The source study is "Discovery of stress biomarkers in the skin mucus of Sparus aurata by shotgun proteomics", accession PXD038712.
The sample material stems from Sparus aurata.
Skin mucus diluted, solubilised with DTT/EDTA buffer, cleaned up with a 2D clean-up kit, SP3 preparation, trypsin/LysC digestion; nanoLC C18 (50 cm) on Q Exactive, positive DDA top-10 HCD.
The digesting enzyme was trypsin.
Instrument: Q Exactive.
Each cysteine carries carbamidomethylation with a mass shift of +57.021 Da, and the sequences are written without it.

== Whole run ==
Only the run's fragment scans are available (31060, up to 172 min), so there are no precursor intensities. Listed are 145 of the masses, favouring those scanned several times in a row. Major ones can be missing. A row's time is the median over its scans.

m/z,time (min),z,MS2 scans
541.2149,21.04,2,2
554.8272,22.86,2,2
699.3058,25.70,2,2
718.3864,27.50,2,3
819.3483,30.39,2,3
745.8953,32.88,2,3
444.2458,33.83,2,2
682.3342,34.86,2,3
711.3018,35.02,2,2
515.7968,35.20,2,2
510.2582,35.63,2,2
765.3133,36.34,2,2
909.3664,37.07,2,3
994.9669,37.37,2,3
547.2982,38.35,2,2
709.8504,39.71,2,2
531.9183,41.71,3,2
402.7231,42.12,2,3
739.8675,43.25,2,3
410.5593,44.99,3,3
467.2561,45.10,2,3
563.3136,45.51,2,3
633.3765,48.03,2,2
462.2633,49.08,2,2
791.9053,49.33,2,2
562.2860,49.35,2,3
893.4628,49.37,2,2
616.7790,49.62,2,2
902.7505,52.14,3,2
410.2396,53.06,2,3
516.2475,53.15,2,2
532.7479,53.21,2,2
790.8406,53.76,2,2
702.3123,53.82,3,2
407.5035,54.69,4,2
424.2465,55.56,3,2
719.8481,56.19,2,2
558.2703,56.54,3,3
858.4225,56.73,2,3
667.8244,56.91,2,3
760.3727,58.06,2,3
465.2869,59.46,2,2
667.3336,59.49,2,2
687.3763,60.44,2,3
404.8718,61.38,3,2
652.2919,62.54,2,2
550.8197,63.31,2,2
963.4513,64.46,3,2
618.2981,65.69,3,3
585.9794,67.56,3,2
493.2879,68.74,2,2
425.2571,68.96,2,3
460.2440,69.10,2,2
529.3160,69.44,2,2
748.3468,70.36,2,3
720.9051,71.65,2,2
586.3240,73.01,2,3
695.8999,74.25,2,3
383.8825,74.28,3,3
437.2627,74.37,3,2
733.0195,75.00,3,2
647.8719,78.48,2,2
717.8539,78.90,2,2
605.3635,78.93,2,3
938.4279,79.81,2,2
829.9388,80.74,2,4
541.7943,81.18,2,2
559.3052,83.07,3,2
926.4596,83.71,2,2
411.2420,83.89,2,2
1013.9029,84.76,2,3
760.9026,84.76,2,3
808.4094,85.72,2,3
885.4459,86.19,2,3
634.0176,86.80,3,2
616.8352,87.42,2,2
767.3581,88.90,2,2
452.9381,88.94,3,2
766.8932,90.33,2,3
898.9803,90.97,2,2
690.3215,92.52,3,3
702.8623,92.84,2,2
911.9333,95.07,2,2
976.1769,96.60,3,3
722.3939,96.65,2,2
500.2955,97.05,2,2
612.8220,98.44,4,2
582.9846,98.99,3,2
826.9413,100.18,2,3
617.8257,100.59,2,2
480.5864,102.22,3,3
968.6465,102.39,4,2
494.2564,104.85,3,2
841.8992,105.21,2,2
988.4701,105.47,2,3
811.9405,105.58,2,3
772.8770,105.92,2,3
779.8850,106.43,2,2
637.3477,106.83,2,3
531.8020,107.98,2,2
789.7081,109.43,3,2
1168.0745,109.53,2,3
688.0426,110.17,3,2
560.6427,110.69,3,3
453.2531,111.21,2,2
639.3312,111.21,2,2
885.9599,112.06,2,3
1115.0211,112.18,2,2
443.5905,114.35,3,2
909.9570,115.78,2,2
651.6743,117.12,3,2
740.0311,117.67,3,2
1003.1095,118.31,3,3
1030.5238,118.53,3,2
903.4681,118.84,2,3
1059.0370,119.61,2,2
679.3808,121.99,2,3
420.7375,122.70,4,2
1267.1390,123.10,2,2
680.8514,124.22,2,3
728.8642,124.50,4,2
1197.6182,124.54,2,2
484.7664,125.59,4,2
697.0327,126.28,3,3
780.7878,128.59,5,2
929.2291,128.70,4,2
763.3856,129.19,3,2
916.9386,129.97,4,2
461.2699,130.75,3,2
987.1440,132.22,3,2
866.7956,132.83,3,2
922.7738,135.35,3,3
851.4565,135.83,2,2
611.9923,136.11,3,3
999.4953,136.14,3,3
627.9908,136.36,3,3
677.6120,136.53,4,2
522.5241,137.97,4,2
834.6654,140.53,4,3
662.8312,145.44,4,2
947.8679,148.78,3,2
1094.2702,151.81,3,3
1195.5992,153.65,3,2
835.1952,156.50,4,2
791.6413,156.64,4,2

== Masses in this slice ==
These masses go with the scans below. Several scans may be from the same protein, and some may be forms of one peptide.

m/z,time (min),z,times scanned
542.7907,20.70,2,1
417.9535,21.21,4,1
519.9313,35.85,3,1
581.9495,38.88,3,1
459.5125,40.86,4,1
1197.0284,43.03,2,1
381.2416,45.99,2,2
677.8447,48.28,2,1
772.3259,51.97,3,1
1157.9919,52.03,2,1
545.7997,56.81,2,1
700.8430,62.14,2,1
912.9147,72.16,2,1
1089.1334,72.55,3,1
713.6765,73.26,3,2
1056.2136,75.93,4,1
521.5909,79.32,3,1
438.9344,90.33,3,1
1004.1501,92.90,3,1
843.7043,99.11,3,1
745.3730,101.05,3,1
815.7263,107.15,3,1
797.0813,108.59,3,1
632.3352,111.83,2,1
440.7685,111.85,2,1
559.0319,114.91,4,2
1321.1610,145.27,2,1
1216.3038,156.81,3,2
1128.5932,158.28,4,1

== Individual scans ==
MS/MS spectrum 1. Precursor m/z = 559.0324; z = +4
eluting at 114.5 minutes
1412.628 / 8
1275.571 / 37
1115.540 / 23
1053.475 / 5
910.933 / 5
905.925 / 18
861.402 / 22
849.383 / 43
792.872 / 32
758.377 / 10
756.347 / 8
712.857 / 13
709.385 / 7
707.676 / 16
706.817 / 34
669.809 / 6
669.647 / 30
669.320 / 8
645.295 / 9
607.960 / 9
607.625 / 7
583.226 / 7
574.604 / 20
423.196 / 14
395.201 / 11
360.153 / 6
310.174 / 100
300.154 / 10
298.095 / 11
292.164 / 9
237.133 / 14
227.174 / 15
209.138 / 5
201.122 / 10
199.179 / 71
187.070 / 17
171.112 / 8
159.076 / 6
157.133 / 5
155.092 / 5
Possible identities: {"LLGEVHCGSNVLREPFDYK": "90%"}
Protein: protein-arginine deiminase (PADI1, A0A671YIK1)
Assignments: 310.174 is y2 | 669.320 is y5 | 712.857 is y12++ | 792.872 is y13++ | 861.402 is y14++ | 574.604 is y14+++ | 910.933 is y15++ | 607.625 is y15+++ | 669.647 is y17+++ | 227.174 is b2 | 292.164 is y2-H2O | 199.179 is a2 | 159.076 is int. GE-CO | 171.112 is int. LG | 187.070 is int. GE | 209.138 is int. VH-CO | 237.133 is int. VH | 298.095 is int. HC | 300.154 is int. LGE | 360.153 is int. PFD | 423.196 is int. GEVH | 607.960 is y15+++ isotope

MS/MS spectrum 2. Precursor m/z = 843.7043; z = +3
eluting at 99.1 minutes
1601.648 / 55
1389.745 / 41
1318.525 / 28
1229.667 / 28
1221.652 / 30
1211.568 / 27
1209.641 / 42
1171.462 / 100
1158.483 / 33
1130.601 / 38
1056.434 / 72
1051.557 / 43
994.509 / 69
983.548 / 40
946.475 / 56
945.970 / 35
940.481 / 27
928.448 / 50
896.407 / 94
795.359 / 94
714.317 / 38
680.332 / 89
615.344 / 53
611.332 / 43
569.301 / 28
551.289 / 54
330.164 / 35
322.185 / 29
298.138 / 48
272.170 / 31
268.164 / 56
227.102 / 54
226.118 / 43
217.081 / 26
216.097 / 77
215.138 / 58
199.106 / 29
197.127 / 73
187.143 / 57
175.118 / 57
Possible identities: {"LTALDYHNPDAFDCTDETQFR": "99%"}
Protein: RNA transcription, translation and transport factor protein (RTRAF, A0A671U7G7)
Assignments: 175.118 is y1 | 322.185 is y2 | 551.289 is y4 | 680.332 is y5 | 795.359 is y6 | 896.407 is y7 | 1056.434 is y8 | 1171.462 is y9 | 1318.525 is y10 | 1601.648 is y13 | 215.138 is b2 | 928.448 is b8 | 1211.568 is b11 | 197.127 is b2-H2O | 268.164 is b3-H2O | 187.143 is a2 | 217.081 is int. TD

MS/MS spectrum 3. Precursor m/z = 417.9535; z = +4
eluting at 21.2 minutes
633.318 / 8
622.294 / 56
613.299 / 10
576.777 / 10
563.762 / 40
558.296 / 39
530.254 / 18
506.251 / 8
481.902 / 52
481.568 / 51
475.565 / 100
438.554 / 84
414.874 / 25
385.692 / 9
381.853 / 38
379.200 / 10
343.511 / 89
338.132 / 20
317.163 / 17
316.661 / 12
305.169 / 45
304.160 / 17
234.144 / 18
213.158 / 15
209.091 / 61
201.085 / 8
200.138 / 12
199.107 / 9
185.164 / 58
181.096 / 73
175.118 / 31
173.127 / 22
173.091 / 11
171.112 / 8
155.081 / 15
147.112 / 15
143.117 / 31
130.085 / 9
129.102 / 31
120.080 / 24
Possible identities: {"EPEAVDDRARPEER": "99%"}
Protein: Nuclear receptor coactivator 5 (NCOA5, A0A671TJI7)
Assignments: 175.118 is y1 | 304.160 is y2 | 530.254 is y4 | 379.200 is y6++ | 305.169 is y7+++ | 343.511 is y8+++ | 381.853 is y9+++ | 414.874 is y10+++ | 438.554 is y11+++ | 481.568 is y12+++ | 385.692 is y13++++ | 506.251 is y8-NH3++ | 563.762 is y9-NH3++ | 613.299 is y10-NH3++ | 209.091 is b2-H2O | 338.132 is b3-H2O | 199.107 is a2 | 143.117 is int. AV-CO | 171.112 is int. AV | 173.091 is int. EA-CO | 201.085 is int. EA | 481.902 is y12+++ isotope

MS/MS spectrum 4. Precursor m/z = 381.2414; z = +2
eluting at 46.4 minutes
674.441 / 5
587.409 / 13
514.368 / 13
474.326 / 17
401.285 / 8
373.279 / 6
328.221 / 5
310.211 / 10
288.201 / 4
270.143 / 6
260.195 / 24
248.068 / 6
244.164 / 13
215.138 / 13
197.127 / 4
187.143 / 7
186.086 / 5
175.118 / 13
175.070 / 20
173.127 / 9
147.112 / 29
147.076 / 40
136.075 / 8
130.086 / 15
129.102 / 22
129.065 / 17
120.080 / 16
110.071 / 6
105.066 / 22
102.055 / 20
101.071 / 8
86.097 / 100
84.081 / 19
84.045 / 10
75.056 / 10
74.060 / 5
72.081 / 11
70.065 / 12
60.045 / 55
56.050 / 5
Possible identities: {"SSLTILK": "98%"}
Protein: Proteasome subunit alpha type (PSMA5, A0A2R2YUM3)
Assignments: 147.112 is y1 | 260.195 is y2 | 373.279 is y3 | 474.326 is y4 | 587.409 is y5 | 674.441 is y6 | 175.070 is b2 | 129.102 is y1-H2O | 130.086 is y1-NH3 | 270.143 is b3-H2O | 60.045 is a1 | 147.076 is a2 | 187.143 is int. LT-CO | 197.127 is int. LT-H2O | 215.138 is int. LT | 310.211 is int. LTI-H2O | 328.221 is int. LTI | 74.060 is imm. T | 84.081 is imm. K-NH3 | 86.097 is imm. L/I

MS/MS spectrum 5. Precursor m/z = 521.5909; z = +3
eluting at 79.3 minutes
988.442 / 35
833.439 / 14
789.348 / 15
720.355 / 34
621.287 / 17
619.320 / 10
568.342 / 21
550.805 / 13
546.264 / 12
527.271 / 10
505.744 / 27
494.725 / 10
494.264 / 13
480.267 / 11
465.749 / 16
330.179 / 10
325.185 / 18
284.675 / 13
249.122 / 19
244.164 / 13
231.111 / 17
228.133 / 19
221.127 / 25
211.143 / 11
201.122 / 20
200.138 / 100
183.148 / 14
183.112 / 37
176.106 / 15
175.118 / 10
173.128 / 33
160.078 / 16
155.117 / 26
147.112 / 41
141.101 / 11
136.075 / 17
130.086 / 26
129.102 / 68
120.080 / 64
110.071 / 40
Possible identities: {"NLFTVAQNEHFDK": "90%"}
Protein: Sulfotransferase (LOC115596269, A0A671YQA9)
Assignments: 147.112 is y1 | 546.264 is y4 | 789.348 is y6 | 988.442 is y8 | 494.725 is y8++ | 228.133 is b2 | 129.102 is y1-H2O | 130.086 is y1-NH3 | 200.138 is a2 | 110.071 is imm. H | 120.080 is imm. F

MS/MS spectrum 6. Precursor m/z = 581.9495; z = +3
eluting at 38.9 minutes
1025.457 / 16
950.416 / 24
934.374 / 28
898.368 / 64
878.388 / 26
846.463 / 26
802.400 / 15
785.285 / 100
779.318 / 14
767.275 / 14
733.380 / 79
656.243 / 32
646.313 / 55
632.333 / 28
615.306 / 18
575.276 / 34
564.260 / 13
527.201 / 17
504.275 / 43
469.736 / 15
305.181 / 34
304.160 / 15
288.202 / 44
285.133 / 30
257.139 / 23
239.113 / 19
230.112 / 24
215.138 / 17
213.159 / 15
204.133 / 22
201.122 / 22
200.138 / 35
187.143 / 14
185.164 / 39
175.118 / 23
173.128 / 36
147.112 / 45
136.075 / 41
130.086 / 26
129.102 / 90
Possible identities: {"HTQCEELLTQAQTGK": "99%"}
Protein: ArfGAP with SH3 domain, ankyrin repeat and PH domain 2b (asap2b, A0A671VZ50)
Assignments: 147.112 is y1 | 204.133 is y2 | 305.181 is y3 | 504.275 is y5 | 632.333 is y6 | 733.380 is y7 | 846.463 is y8 | 239.113 is b2 | 527.201 is b4 | 656.243 is b5 | 785.285 is b6 | 898.368 is b7 | 129.102 is y1-H2O | 130.086 is y1-NH3 | 615.306 is y6-NH3 | 767.275 is b6-H2O | 187.143 is int. LT-CO | 215.138 is int. LT | 230.112 is int. TQ

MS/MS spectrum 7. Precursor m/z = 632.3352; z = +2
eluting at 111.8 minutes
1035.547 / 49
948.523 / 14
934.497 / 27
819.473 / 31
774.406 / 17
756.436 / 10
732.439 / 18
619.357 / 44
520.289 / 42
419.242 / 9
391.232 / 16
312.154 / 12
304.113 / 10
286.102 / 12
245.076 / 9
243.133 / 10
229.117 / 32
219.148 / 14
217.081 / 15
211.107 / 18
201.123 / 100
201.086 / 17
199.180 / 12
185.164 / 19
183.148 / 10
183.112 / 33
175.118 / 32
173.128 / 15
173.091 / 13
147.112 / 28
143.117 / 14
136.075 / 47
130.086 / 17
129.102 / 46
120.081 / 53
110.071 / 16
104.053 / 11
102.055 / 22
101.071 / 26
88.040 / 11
Possible identities: {"EVTDSLVTMLR": "99%"}
Protein: MORC family CW-type zinc finger 2 (MORC2, A0A671YGZ6)
Assignments: 175.118 is y1 | 419.242 is y3 | 520.289 is y4 | 619.357 is y5 | 732.439 is y6 | 819.473 is y7 | 934.497 is y8 | 1035.547 is y9 | 229.117 is b2 | 211.107 is b2-H2O | 312.154 is b3-H2O | 102.055 is a1 | 201.123 is a2 | 217.081 is int. TD | 286.102 is int. TDS-H2O | 304.113 is int. TDS | 88.040 is imm. D | 104.053 is imm. M

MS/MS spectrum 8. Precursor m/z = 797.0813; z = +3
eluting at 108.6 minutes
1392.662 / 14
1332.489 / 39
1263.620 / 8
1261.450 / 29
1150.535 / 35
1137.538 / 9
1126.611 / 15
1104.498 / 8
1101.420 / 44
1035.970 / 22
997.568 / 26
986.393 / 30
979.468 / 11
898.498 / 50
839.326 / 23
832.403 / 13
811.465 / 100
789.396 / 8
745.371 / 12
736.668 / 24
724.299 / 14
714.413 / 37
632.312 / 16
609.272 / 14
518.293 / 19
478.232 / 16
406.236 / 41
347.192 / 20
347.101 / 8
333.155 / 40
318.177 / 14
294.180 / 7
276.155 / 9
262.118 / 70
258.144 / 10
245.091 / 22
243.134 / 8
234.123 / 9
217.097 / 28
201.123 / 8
Possible identities: {"KDVSSLDSFGNLEVSPPVTVNGK": "99%"}
Protein: protein-arginine deiminase (PADI1, A0A671YIK1)
Assignments: 318.177 is y3 | 518.293 is y5 | 714.413 is y7 | 811.465 is y8 | 406.236 is y8++ | 898.498 is y9 | 997.568 is y10 | 1126.611 is y11 | 745.371 is b7 | 832.403 is b8 | 979.468 is b9 | 1150.535 is b11 | 1263.620 is b12 | 632.312 is b12++ | 1392.662 is b13 | 201.123 is int. SL | 243.134 is int. LE | 294.180 is int. PPV

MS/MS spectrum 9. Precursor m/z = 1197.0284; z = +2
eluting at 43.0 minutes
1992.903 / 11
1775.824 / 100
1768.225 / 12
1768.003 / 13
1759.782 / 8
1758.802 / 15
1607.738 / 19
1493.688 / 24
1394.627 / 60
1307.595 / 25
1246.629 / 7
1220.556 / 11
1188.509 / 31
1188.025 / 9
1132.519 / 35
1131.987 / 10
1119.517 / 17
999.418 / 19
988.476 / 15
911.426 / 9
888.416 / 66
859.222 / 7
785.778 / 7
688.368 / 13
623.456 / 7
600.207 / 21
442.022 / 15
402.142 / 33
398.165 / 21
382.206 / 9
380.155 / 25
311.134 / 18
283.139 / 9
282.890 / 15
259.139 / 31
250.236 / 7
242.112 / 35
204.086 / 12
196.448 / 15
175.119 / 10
Possible identities: {"[Acetyl]-AQCSEPANVSSTMNGEQQERK": "99%"}
Protein: GDP-mannose 4,6 dehydratase (GMDS, A0A671VVN5)
Assignments: 688.368 is y5 | 988.476 is y8 | 1119.517 is y9 | 1220.556 is y10 | 1307.595 is y11 | 1394.627 is y12 | 1493.688 is y13 | 1607.738 is y14 | 1775.824 is y16 | 888.416 is y16++ | 242.112 is b2 | 402.142 is b3 | 999.418 is b9 | 1758.802 is y16-NH3 | 1131.987 is y20-NH3++ | 600.207 is b5-H2O | 1188.025 is prec-H2O++ | 1188.509 is prec-NH3++ | 283.139 is int. PAN | 382.206 is int. PANV

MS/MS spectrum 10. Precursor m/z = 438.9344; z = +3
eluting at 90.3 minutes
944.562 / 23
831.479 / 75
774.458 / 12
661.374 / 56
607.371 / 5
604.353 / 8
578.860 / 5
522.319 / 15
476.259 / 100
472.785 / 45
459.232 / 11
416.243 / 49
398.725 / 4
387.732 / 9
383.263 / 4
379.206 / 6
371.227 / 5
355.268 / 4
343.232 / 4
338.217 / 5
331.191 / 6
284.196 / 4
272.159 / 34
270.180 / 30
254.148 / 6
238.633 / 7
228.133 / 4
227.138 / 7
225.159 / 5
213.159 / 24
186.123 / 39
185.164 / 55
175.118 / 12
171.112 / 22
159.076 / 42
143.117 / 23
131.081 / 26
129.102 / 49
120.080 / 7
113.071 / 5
Possible identities: {"IKNTFGIRLPR": "40%", "ASLFLPRVLGNK": "10%", "another sequence or form": "50%"}
Different peptides fit this precursor.
Protein: Ankyrin repeat domain 33Ab (ankrd33ab, A0A671THE8), if the peptide is right
Assignments, taking the likeliest candidate: 175.118 is y1 | 604.353 is b5 | 661.374 is b6 | 331.191 is b6++ | 774.458 is b7 | 387.732 is b7++ | 522.319 is b9++ | 225.159 is b2-NH3 | 338.217 is b3-H2O | 120.080 is imm. F

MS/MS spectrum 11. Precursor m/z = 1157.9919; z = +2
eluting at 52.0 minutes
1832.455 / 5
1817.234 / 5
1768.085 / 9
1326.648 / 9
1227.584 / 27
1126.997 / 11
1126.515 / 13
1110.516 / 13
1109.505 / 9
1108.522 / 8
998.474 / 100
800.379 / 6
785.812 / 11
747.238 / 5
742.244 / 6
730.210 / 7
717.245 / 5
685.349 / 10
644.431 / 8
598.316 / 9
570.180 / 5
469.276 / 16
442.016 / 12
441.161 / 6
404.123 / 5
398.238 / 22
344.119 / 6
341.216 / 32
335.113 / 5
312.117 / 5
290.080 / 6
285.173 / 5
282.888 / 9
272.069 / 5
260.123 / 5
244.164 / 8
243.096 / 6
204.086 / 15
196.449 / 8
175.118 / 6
Possible identities: {"[Acetyl]-AECENNNDVTQPTDSEAGPPK": "99%"}
Protein: Immunoglobulin (CD79A) binding protein 1 (IGBP1C, A0A671VTM0)
Assignments: 244.164 is y2 | 341.216 is y3 | 398.238 is y4 | 469.276 is y5 | 598.316 is y6 | 685.349 is y7 | 800.379 is y8 | 998.474 is y10 | 1227.584 is y12 | 1326.648 is y13 | 243.096 is b2 | 1108.522 is y11-H2O | 1109.505 is y11-NH3 | 742.244 is b6-H2O | 272.069 is int. EC-H2O | 290.080 is int. EC | 344.119 is int. NND | 404.123 is int. CEN

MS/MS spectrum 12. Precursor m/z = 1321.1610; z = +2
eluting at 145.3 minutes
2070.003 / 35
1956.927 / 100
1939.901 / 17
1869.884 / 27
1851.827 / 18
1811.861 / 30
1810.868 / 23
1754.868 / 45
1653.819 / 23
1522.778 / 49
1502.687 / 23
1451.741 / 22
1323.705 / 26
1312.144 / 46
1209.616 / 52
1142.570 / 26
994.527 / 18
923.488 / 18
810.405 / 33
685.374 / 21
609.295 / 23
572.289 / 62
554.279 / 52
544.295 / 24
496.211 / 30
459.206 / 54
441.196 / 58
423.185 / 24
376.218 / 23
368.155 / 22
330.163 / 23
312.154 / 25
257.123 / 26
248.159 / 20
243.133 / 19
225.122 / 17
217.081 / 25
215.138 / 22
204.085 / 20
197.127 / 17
Possible identities: {"ELDTLISDTMAELGTYRENIQTK": "99%"}
Protein: Apolipoprotein Eb (apoeb, A0A2R2UKZ3)
Assignments: 248.159 is y2 | 376.218 is y3 | 1209.616 is y10 | 1451.741 is y12 | 1522.778 is y13 | 1653.819 is y14 | 1754.868 is y15 | 1869.884 is y16 | 1956.927 is y17 | 2070.003 is y18 | 1142.570 is y20++ | 243.133 is b2 | 459.206 is b4 | 572.289 is b5 | 685.374 is b6 | 1939.901 is y17-NH3 | 225.122 is b2-H2O | 441.196 is b4-H2O | 554.279 is b5-H2O | 215.138 is a2 | 330.163 is a3 | 544.295 is a5 | 1312.144 is prec-H2O++ | 217.081 is int. DT

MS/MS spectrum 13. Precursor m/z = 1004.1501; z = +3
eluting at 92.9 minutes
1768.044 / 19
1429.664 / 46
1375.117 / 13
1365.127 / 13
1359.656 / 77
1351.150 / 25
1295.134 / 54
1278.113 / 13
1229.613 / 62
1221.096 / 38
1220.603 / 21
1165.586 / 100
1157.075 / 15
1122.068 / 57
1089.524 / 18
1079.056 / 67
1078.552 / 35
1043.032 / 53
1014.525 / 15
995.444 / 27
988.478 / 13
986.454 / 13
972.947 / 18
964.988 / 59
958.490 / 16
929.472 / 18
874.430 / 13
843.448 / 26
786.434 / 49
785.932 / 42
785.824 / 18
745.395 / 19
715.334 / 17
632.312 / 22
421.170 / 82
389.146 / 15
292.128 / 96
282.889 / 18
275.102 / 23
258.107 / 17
Possible identities: no reliable match

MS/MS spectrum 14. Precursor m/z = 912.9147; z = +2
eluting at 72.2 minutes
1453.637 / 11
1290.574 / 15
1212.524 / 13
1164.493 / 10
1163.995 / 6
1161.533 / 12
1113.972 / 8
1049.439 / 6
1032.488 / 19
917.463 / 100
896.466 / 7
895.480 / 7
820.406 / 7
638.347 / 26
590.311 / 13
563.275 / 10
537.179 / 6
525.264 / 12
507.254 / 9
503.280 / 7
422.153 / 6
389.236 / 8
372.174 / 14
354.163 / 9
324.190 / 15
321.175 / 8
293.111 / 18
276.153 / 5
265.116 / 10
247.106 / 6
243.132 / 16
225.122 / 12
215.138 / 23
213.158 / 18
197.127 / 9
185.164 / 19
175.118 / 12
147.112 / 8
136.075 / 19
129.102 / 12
Possible identities: {"ELEYEEDPGSLSETAR": "99%"}
Protein: ubiquitinyl hydrolase 1 (USP19, A0A671VAZ6)
Assignments: 175.118 is y1 | 563.275 is y5 | 820.406 is y8 | 917.463 is y9 | 1032.488 is y10 | 1161.533 is y11 | 1290.574 is y12 | 1453.637 is y13 | 243.132 is b2 | 372.174 is b3 | 225.122 is b2-H2O | 354.163 is b3-H2O | 215.138 is a2 | 265.116 is int. EY-CO | 293.111 is int. EY | 422.153 is int. EYE | 537.179 is int. YEED | 136.075 is imm. Y

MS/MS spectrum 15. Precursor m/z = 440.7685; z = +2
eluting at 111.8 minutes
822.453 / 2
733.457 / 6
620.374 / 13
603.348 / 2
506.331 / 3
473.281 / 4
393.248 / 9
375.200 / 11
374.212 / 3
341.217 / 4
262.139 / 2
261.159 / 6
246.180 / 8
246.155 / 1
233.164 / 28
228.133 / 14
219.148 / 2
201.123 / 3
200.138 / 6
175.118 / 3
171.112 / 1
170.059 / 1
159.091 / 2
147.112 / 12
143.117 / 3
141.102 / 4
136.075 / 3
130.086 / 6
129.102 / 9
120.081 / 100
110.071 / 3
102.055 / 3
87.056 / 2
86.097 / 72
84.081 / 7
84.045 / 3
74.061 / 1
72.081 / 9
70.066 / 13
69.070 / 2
Possible identities: {"FLNIFVK": "99%"}
Protein: protein-arginine deiminase (PADI1, A0A671YIK1)
Assignments: 147.112 is y1 | 246.180 is y2 | 393.248 is y3 | 506.331 is y4 | 620.374 is y5 | 733.457 is y6 | 261.159 is b2 | 375.200 is b3 | 129.102 is y1-H2O | 130.086 is y1-NH3 | 603.348 is y5-NH3 | 233.164 is a2 | 200.138 is int. LN-CO | 228.133 is int. LN | 341.217 is int. LNI | 72.081 is imm. V | 84.081 is imm. K-NH3 | 86.097 is imm. L/I | 87.056 is imm. N | 120.081 is imm. F

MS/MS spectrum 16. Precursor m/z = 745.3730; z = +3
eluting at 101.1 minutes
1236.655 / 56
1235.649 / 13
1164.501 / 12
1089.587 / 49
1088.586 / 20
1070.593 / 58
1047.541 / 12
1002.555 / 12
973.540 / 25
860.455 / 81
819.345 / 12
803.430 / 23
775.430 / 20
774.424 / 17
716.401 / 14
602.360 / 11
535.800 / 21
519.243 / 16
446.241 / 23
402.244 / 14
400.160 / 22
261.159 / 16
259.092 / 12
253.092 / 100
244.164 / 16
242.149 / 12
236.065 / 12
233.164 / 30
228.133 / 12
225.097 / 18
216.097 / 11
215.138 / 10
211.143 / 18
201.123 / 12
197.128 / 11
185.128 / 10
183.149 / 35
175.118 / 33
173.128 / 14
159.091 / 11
Possible identities: {"IFEEVDSTNEPLGSNSIQVR": "99%"}
Protein: Immunoglobulin (CD79A) binding protein 1 (IGBP1C, A0A671VTM0)
Assignments: 175.118 is y1 | 402.244 is y3 | 602.360 is y5 | 716.401 is y6 | 803.430 is y7 | 860.455 is y8 | 973.540 is y9 | 1070.593 is y10 | 535.800 is y10++ | 261.159 is b2 | 519.243 is b4 | 1164.501 is b10 | 233.164 is a2
Probably co-isolated: DHFSNLAVNAIMR (2+, m/z 744.38): 253.092 is b2 | 400.160 is b3 | 774.424 is y7 | 1088.586 is y10 | 1235.649 is y11

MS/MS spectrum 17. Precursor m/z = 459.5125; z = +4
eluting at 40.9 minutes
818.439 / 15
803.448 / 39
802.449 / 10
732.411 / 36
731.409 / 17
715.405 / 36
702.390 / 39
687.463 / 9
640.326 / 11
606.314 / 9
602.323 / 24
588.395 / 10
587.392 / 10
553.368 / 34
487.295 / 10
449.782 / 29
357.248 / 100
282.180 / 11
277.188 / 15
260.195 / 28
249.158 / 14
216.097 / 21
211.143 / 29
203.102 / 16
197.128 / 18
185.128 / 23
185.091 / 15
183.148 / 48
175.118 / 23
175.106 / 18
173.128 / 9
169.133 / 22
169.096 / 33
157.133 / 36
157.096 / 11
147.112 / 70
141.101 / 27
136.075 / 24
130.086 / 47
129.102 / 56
Possible identities: {"APLADKKEETQAPVPLK": "90%"}
Protein: SERPINE1 mRNA binding protein 1a (SERBP1, A0A671W122)
Assignments: 147.112 is y1 | 260.195 is y2 | 357.248 is y3 | 553.368 is y5 | 277.188 is y5++ | 169.096 is b2 | 282.180 is b3 | 606.314 is b11++ | 129.102 is y1-H2O | 130.086 is y1-NH3 | 141.101 is a2

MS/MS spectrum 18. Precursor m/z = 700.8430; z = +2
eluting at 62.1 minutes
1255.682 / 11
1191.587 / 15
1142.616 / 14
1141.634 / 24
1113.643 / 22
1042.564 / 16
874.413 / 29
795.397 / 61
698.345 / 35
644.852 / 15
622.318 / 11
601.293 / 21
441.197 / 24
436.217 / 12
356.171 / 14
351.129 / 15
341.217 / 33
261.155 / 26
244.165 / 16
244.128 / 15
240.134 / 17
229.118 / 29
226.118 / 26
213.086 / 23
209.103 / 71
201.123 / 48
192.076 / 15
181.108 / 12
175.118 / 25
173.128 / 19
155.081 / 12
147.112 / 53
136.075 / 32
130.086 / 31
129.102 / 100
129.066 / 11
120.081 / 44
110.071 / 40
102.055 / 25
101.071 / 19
Possible identities: {"DLETFPPPQNDK": "90%"}
Protein: Diaphanous related formin 1 (DIAPH1, A0A671UCZ0)
Assignments: 147.112 is y1 | 601.293 is y5 | 698.345 is y6 | 795.397 is y7 | 229.118 is b2 | 129.102 is y1-H2O | 130.086 is y1-NH3 | 244.128 is y2-H2O | 441.197 is b4-H2O | 201.123 is a2 | 101.071 is imm. Q | 102.055 is imm. E | 120.081 is imm. F

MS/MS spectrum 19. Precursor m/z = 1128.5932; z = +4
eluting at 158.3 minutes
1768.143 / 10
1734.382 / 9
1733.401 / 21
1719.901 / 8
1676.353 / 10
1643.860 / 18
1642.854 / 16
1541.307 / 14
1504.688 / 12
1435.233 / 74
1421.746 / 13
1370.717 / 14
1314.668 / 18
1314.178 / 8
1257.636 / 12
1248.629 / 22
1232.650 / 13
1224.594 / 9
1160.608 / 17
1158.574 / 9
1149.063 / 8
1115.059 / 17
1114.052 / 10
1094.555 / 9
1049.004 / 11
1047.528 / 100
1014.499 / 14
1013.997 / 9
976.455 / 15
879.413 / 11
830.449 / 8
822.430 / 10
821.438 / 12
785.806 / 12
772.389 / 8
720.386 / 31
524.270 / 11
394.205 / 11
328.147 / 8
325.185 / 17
Possible identities: {"FYVEGLRFPDRDFDGLVSISLSLLEPINSALPETPIFTDK": "90%"}
Protein: protein-arginine deiminase (PADI1, A0A671YIK1)
Assignments: 720.386 is y6 | 821.438 is y7 | 1047.528 is y9 | 524.270 is y9++ | 1160.608 is y10 | 1642.854 is y15 | 1224.594 is b10 | 879.413 is b14++ | 1013.997 is b17++ | 1114.052 is b19++ | 1257.636 is b22++ | 1314.178 is b23++ | 1370.717 is b24++ | 1435.233 is b25++ | 1676.353 is b30++ | 1049.004 is b18-NH3++ | 1149.063 is b20-NH3++ | 1248.629 is b22-H2O++ | 325.185 is int. PIN | 328.147 is int. PET | 1014.499 is b17++ isotope | 1314.668 is b23++ isotope | 1643.860 is y15 isotope

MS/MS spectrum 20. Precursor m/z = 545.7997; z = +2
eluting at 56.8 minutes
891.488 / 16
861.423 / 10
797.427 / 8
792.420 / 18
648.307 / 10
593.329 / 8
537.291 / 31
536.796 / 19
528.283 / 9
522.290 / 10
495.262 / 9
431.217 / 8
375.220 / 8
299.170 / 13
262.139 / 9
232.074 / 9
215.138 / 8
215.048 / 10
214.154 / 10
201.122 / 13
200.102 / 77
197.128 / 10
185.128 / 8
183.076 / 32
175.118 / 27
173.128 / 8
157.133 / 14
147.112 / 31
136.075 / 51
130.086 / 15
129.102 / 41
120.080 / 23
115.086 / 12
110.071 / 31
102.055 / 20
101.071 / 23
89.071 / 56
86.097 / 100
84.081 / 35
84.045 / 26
Possible identities: {"AQVAQAFLDK": "99%"}
Protein: Conserved oligomeric Golgi complex subunit 6 (COG6, A0A671UFU5)
Assignments: 147.112 is y1 | 262.139 is y2 | 375.220 is y3 | 522.290 is y4 | 593.329 is y5 | 792.420 is y7 | 891.488 is y8 | 200.102 is b2 | 299.170 is b3 | 129.102 is y1-H2O | 130.086 is y1-NH3 | 183.076 is b2-NH3 | 84.045 is imm. Q-NH3 | 84.081 is imm. K-NH3 | 86.097 is imm. L/I | 101.071 is imm. Q | 120.080 is imm. F

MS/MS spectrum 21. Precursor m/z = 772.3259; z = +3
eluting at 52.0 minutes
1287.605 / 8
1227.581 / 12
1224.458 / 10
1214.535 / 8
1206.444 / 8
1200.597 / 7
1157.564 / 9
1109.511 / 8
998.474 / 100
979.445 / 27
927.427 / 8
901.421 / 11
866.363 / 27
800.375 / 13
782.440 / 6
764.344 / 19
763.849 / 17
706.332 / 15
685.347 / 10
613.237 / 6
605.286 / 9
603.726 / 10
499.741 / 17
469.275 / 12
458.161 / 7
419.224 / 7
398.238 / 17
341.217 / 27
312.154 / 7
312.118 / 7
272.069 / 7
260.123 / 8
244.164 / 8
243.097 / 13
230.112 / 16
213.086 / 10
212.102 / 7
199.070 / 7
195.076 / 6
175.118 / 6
Same neutral mass as scan 11, in a different charge state and at about the same time. Shared peaks include scan 11's y2, y3, y4, y5, y7, y8, y10 and y12.
Possible identities: {"[Acetyl]-AECENNNDVTQPTDSEAGPPK": "99%"}
Protein: Immunoglobulin (CD79A) binding protein 1 (IGBP1C, A0A671VTM0)
Assignments: 244.164 is y2 | 341.217 is y3 | 398.238 is y4 | 469.275 is y5 | 685.347 is y7 | 800.375 is y8 | 901.421 is y9 | 998.474 is y10 | 499.741 is y10++ | 1227.581 is y12 | 243.097 is b2 | 1109.511 is y11-NH3 | 605.286 is y12-H2O++ | 212.102 is int. TQ-H2O | 230.112 is int. TQ | 458.161 is int. NNND

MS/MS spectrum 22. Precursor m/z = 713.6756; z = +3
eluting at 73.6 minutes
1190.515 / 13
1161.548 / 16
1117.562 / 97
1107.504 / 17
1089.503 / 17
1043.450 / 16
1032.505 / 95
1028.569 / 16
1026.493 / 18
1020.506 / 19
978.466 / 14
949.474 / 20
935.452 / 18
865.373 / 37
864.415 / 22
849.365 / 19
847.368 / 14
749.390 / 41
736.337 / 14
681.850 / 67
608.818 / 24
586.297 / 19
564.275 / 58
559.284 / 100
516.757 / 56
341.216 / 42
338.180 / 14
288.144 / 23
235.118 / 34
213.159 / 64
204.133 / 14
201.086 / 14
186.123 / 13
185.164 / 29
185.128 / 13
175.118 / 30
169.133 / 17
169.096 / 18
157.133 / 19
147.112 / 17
Possible identities: {"HPAPFADELEPADGKPYER": "99%"}
Protein: choline-phosphate cytidylyltransferase (PCYT1A, A0A671Z400)
Assignments: 175.118 is y1 | 564.275 is y4 | 749.390 is y6 | 864.415 is y7 | 935.452 is y8 | 1032.505 is y9 | 516.757 is y9++ | 1161.548 is y10 | 235.118 is b2 | 736.337 is b7 | 865.373 is b8 | 978.466 is b9 | 1107.504 is b10 | 288.144 is b3-H2O | 847.368 is b8-H2O | 1089.503 is b10-H2O | 169.096 is int. PA | 186.123 is int. GK

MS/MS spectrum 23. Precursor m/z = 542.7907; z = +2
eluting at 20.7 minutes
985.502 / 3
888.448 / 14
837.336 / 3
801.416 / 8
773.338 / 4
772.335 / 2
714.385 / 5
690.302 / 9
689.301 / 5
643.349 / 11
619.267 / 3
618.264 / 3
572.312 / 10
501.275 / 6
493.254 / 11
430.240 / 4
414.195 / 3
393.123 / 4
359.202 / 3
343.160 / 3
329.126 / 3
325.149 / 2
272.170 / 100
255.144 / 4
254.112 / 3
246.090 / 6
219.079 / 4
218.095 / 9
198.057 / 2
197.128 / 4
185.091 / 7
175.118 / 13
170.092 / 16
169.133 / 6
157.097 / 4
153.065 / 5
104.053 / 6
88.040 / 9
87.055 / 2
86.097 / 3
Possible identities: {"VPSSAAAAAPSR": "98%"}
Protein: Protein kinase C binding protein 1, like (ZMYND8, A0A671VNG7)
Assignments: 175.118 is y1 | 359.202 is y3 | 430.240 is y4 | 501.275 is y5 | 572.312 is y6 | 643.349 is y7 | 714.385 is y8 | 801.416 is y9 | 888.448 is y10 | 985.502 is y11 | 493.254 is y11++ | 197.128 is b2 | 169.133 is a2 | 343.160 is int. PSSA | 414.195 is int. PSSAA

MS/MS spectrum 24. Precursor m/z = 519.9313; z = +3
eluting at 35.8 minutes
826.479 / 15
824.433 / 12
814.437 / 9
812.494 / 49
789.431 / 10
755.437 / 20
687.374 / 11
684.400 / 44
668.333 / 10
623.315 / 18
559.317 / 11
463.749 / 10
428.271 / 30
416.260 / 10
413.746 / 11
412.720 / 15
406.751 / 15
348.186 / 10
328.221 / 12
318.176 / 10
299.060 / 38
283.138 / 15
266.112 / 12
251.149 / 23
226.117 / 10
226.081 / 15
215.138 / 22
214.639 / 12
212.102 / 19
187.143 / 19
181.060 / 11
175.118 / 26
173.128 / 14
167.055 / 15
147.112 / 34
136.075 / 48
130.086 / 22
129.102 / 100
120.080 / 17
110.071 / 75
Possible identities: {"QNAGYSLHQLQGNK": "90%"}
Protein: ArfGAP with SH3 domain, ankyrin repeat and PH domain 2b (asap2b, A0A671VZ50)
Assignments: 147.112 is y1 | 318.176 is y3 | 559.317 is y5 | 687.374 is y6 | 824.433 is y7 | 412.720 is y7++ | 129.102 is y1-H2O | 130.086 is y1-NH3 | 226.081 is b2-NH3 | 110.071 is imm. H | 136.075 is imm. Y

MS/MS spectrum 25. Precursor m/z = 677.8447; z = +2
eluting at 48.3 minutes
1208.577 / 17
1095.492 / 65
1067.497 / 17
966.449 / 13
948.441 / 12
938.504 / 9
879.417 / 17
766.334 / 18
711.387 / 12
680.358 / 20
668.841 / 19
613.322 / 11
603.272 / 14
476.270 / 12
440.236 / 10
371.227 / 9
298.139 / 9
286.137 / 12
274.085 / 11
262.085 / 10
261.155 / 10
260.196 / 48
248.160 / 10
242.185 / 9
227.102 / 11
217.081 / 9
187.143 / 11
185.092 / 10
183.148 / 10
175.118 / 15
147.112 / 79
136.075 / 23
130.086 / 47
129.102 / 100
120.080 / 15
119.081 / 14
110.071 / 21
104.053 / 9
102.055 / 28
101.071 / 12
Possible identities: {"ERSTEYLSELK": "99%"}
Protein: Apolipoprotein Eb (apoeb, A0A2R2UKZ3)
Assignments: 147.112 is y1 | 260.196 is y2 | 476.270 is y4 | 613.322 is y10++ | 603.272 is b5 | 766.334 is b6 | 879.417 is b7 | 966.449 is b8 | 1095.492 is b9 | 1208.577 is b10 | 129.102 is y1-H2O | 130.086 is y1-NH3 | 242.185 is y2-H2O | 371.227 is y3-H2O | 948.441 is b8-H2O | 102.055 is a1 | 1067.497 is a9 | 668.841 is prec-H2O++ | 217.081 is int. SE | 136.075 is imm. Y

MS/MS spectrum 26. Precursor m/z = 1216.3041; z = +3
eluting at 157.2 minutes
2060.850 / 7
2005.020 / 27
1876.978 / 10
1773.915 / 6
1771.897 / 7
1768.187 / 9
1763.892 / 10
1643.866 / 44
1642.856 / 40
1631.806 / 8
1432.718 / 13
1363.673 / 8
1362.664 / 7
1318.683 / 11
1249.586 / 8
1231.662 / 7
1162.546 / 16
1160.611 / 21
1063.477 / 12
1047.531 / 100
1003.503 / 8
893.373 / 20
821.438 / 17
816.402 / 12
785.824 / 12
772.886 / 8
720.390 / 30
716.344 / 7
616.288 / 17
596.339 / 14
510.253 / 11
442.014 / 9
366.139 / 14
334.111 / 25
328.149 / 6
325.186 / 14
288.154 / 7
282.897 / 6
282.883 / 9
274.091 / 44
Compared with scan 19, the neutral mass is about 864.45 Da lighter. Recurring here: scan 19's y6, y7, y9, y10 and y15.
Possible identities: {"FPDRDFDGLVSISLSLLEPINSALPETPIFTDK": "90%"}
Protein: protein-arginine deiminase (PADI1, A0A671YIK1)
Assignments: 510.253 is y4 | 720.390 is y6 | 821.438 is y7 | 1047.531 is y9 | 1160.611 is y10 | 1231.662 is y11 | 1318.683 is y12 | 1432.718 is y13 | 1642.856 is y15 | 1771.897 is y16 | 893.373 is b7 | 1063.477 is b9 | 1162.546 is b10 | 1249.586 is b11 | 1362.664 is b12 | 2005.020 is b18 | 616.288 is b11-H2O++ | 716.344 is b13-H2O++ | 772.886 is b14-H2O++ | 1631.806 is b15-H2O | 816.402 is b15-H2O++ | 288.154 is int. SIS | 325.186 is int. PIN | 328.149 is int. PET | 596.339 is int. PINSAL | 1363.673 is b12 isotope | 1643.866 is y15 isotope

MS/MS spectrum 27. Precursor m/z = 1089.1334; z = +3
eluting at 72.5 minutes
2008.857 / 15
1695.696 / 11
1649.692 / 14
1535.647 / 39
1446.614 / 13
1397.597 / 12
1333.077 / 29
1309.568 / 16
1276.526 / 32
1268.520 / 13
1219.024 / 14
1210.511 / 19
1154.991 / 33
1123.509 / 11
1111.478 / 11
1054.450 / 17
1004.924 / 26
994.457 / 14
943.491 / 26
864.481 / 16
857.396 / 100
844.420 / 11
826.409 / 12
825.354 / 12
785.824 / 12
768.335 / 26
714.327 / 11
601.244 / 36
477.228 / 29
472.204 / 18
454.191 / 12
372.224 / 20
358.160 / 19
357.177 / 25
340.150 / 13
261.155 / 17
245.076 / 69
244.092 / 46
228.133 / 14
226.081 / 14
Possible identities: {"DELNELDQSNVTEENPEGEEHPPADSENK": "99%"}
Protein: SERPINE1 mRNA binding protein 1a (SERBP1, A0A671W122)
Assignments: 261.155 is y2 | 477.228 is y4 | 857.396 is y8 | 994.457 is y9 | 1123.509 is y10 | 1309.568 is y12 | 1535.647 is y14 | 768.335 is y14++ | 1649.692 is y15 | 825.354 is y15++ | 2008.857 is y18 | 1004.924 is y18++ | 1054.450 is y19++ | 1111.478 is y20++ | 1154.991 is y21++ | 1219.024 is y22++ | 1276.526 is y23++ | 1333.077 is y24++ | 1397.597 is y25++ | 245.076 is b2 | 358.160 is b3 | 472.204 is b4 | 601.244 is b5 | 714.327 is b6 | 1210.511 is y22-NH3++ | 340.150 is b3-H2O | 454.191 is b4-H2O | 226.081 is int. NE-H2O | 228.133 is int. LN | 244.092 is int. NE | 357.177 is int. ELN

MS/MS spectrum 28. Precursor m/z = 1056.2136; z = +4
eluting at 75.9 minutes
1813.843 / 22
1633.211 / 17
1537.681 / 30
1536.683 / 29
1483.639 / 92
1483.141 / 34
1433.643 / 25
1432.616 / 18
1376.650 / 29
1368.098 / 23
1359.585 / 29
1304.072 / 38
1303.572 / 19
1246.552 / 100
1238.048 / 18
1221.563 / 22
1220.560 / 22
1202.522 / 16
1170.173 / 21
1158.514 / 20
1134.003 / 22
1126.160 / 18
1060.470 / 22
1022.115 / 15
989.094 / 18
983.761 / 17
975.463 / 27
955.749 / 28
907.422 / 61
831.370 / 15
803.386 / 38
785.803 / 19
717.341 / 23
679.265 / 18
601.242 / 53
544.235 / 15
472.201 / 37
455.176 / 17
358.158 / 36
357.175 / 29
Relative to scan 27, this peptide measures about 956.45 Da heavier. Shared peaks include scan 27's b3, b4 and b5. Shifted by that mass, divided by the ion's charge: scan 27's y8 to 1813.843 (y16 here), y14++ to 1246.552 (y22++ here), y15++ to 1303.572 (y23++ here), y18++ to 1483.141 (y26++ here), y21++ to 1633.211 (y29++ here).
Possible identities: {"DELNELDQSNVTEENPEGEEHPPADSENKENEVEEVK": "90%"}
Protein: SERPINE1 mRNA binding protein 1a (SERBP1, A0A671W122)
Assignments: 975.463 is y8 | 717.341 is y12++ | 1813.843 is y16 | 907.422 is y16++ | 1246.552 is y22++ | 831.370 is y22+++ | 1303.572 is y23++ | 1368.098 is y24++ | 1432.616 is y25++ | 1483.141 is y26++ | 989.094 is y26+++ | 1022.115 is y27+++ | 1633.211 is y29++ | 1170.173 is y31+++ | 358.158 is b3 | 472.201 is b4 | 601.242 is b5 | 1238.048 is y22-NH3++ | 1359.585 is y24-NH3++ | 455.176 is b4-NH3 | 357.175 is int. ELN | 679.265 is int. PEGEEH | 1304.072 is y23++ isotope | 1483.639 is y26++ isotope

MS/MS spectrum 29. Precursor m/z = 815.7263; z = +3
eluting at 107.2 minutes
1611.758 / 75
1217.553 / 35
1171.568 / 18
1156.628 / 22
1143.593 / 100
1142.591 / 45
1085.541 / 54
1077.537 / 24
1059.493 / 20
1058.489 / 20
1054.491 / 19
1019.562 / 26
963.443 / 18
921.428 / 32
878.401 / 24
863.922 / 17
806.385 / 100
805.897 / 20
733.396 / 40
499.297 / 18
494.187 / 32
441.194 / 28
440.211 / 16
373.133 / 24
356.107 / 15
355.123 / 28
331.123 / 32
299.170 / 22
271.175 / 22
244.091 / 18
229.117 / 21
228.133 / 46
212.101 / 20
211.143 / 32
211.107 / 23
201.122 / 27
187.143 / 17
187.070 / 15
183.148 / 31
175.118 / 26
Possible identities: {"VQSDQYIPVEDIHGEMSQLEK": "90%"}
Protein: MICAL-like 1a (micall1a, A0A671XRK6)
Assignments: 921.428 is y8 | 1058.489 is y9 | 1171.568 is y10 | 1611.758 is y14 | 806.385 is y14++ | 228.133 is b2 | 211.107 is b2-NH3 | 331.123 is int. QSD | 441.194 is int. PVED | 494.187 is int. SDQY | 1059.493 is y9 isotope

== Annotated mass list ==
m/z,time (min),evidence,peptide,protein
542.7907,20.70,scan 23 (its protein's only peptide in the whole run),VPSSAAAAAPSR,ZMYND8 (rests on one peptide)
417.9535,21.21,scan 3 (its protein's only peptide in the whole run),EPEAVDDRARPEER,NCOA5 (rests on one peptide)
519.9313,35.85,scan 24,QNAGYSLHQLQGNK,asap2b
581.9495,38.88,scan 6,HTQCEELLTQAQTGK,asap2b
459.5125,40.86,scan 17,APLADKKEETQAPVPLK,SERBP1
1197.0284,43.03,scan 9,[Acetyl]-AQCSEPANVSSTMNGEQQERK,GMDS
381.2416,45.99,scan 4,SSLTILK,PSMA5
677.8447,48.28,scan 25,ERSTEYLSELK,apoeb
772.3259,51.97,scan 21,[Acetyl]-AECENNNDVTQPTDSEAGPPK,IGBP1C
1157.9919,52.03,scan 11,[Acetyl]-AECENNNDVTQPTDSEAGPPK,IGBP1C
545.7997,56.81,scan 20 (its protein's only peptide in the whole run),AQVAQAFLDK,COG6 (rests on one peptide)
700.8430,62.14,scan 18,DLETFPPPQNDK,DIAPH1
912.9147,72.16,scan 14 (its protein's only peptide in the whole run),ELEYEEDPGSLSETAR,USP19 (rests on one peptide)
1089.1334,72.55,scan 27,DELNELDQSNVTEENPEGEEHPPADSENK,SERBP1
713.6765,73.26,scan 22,HPAPFADELEPADGKPYER,PCYT1A
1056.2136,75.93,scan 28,DELNELDQSNVTEENPEGEEHPPADSENKENEVEEVK,SERBP1
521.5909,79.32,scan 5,NLFTVAQNEHFDK,Sulfotransferase (A0A671YQA9)
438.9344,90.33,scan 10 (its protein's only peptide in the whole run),IKNTFGIRLPR (only a guess),"ankrd33ab, if the peptide is right (rests on one peptide)"
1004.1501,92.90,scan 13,unlabelled,-
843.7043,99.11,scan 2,LTALDYHNPDAFDCTDETQFR,RTRAF
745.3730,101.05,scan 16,IFEEVDSTNEPLGSNSIQVR,IGBP1C
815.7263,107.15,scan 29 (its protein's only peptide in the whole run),VQSDQYIPVEDIHGEMSQLEK,micall1a (rests on one peptide)
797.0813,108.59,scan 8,KDVSSLDSFGNLEVSPPVTVNGK,PADI1
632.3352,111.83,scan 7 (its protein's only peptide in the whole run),EVTDSLVTMLR,MORC2 (rests on one peptide)
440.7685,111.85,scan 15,FLNIFVK,PADI1
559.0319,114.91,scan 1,LLGEVHCGSNVLREPFDYK,PADI1
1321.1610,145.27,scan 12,ELDTLISDTMAELGTYRENIQTK,apoeb
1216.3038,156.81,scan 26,FPDRDFDGLVSISLSLLEPINSALPETPIFTDK,PADI1
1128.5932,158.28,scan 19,FYVEGLRFPDRDFDGLVSISLSLLEPINSALPETPIFTDK,PADI1

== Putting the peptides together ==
- Scans 1, 8, 15, 19 and 26: 5 peptides of protein-arginine deiminase (PADI1, A0A671YIK1). These scans cover residues 245-251, 277-316, 427-449 and 672-690 of its 696 residues.
- Scans 6 and 24: 2 peptides of ArfGAP with SH3 domain, ankyrin repeat and PH domain 2b (asap2b, A0A671VZ50). These scans cover residues 289-302 and 666-680 of its 1019 residues.
- Scans 11, 16 and 21: 2 peptides of Immunoglobulin (CD79A) binding protein 1 (IGBP1C, A0A671VTM0). These scans cover residues 2-22 and 33-52 of its 355 residues.
- Scans 12 and 25: 2 peptides of Apolipoprotein Eb (apoeb, A0A2R2UKZ3). These scans cover residues 64-86 and 118-128 of its 276 residues.
- Scans 17, 27 and 28: 3 peptides of SERPINE1 mRNA binding protein 1a (SERBP1, A0A671W122). These scans cover residues 67-83 and 216-252 of its 406 residues.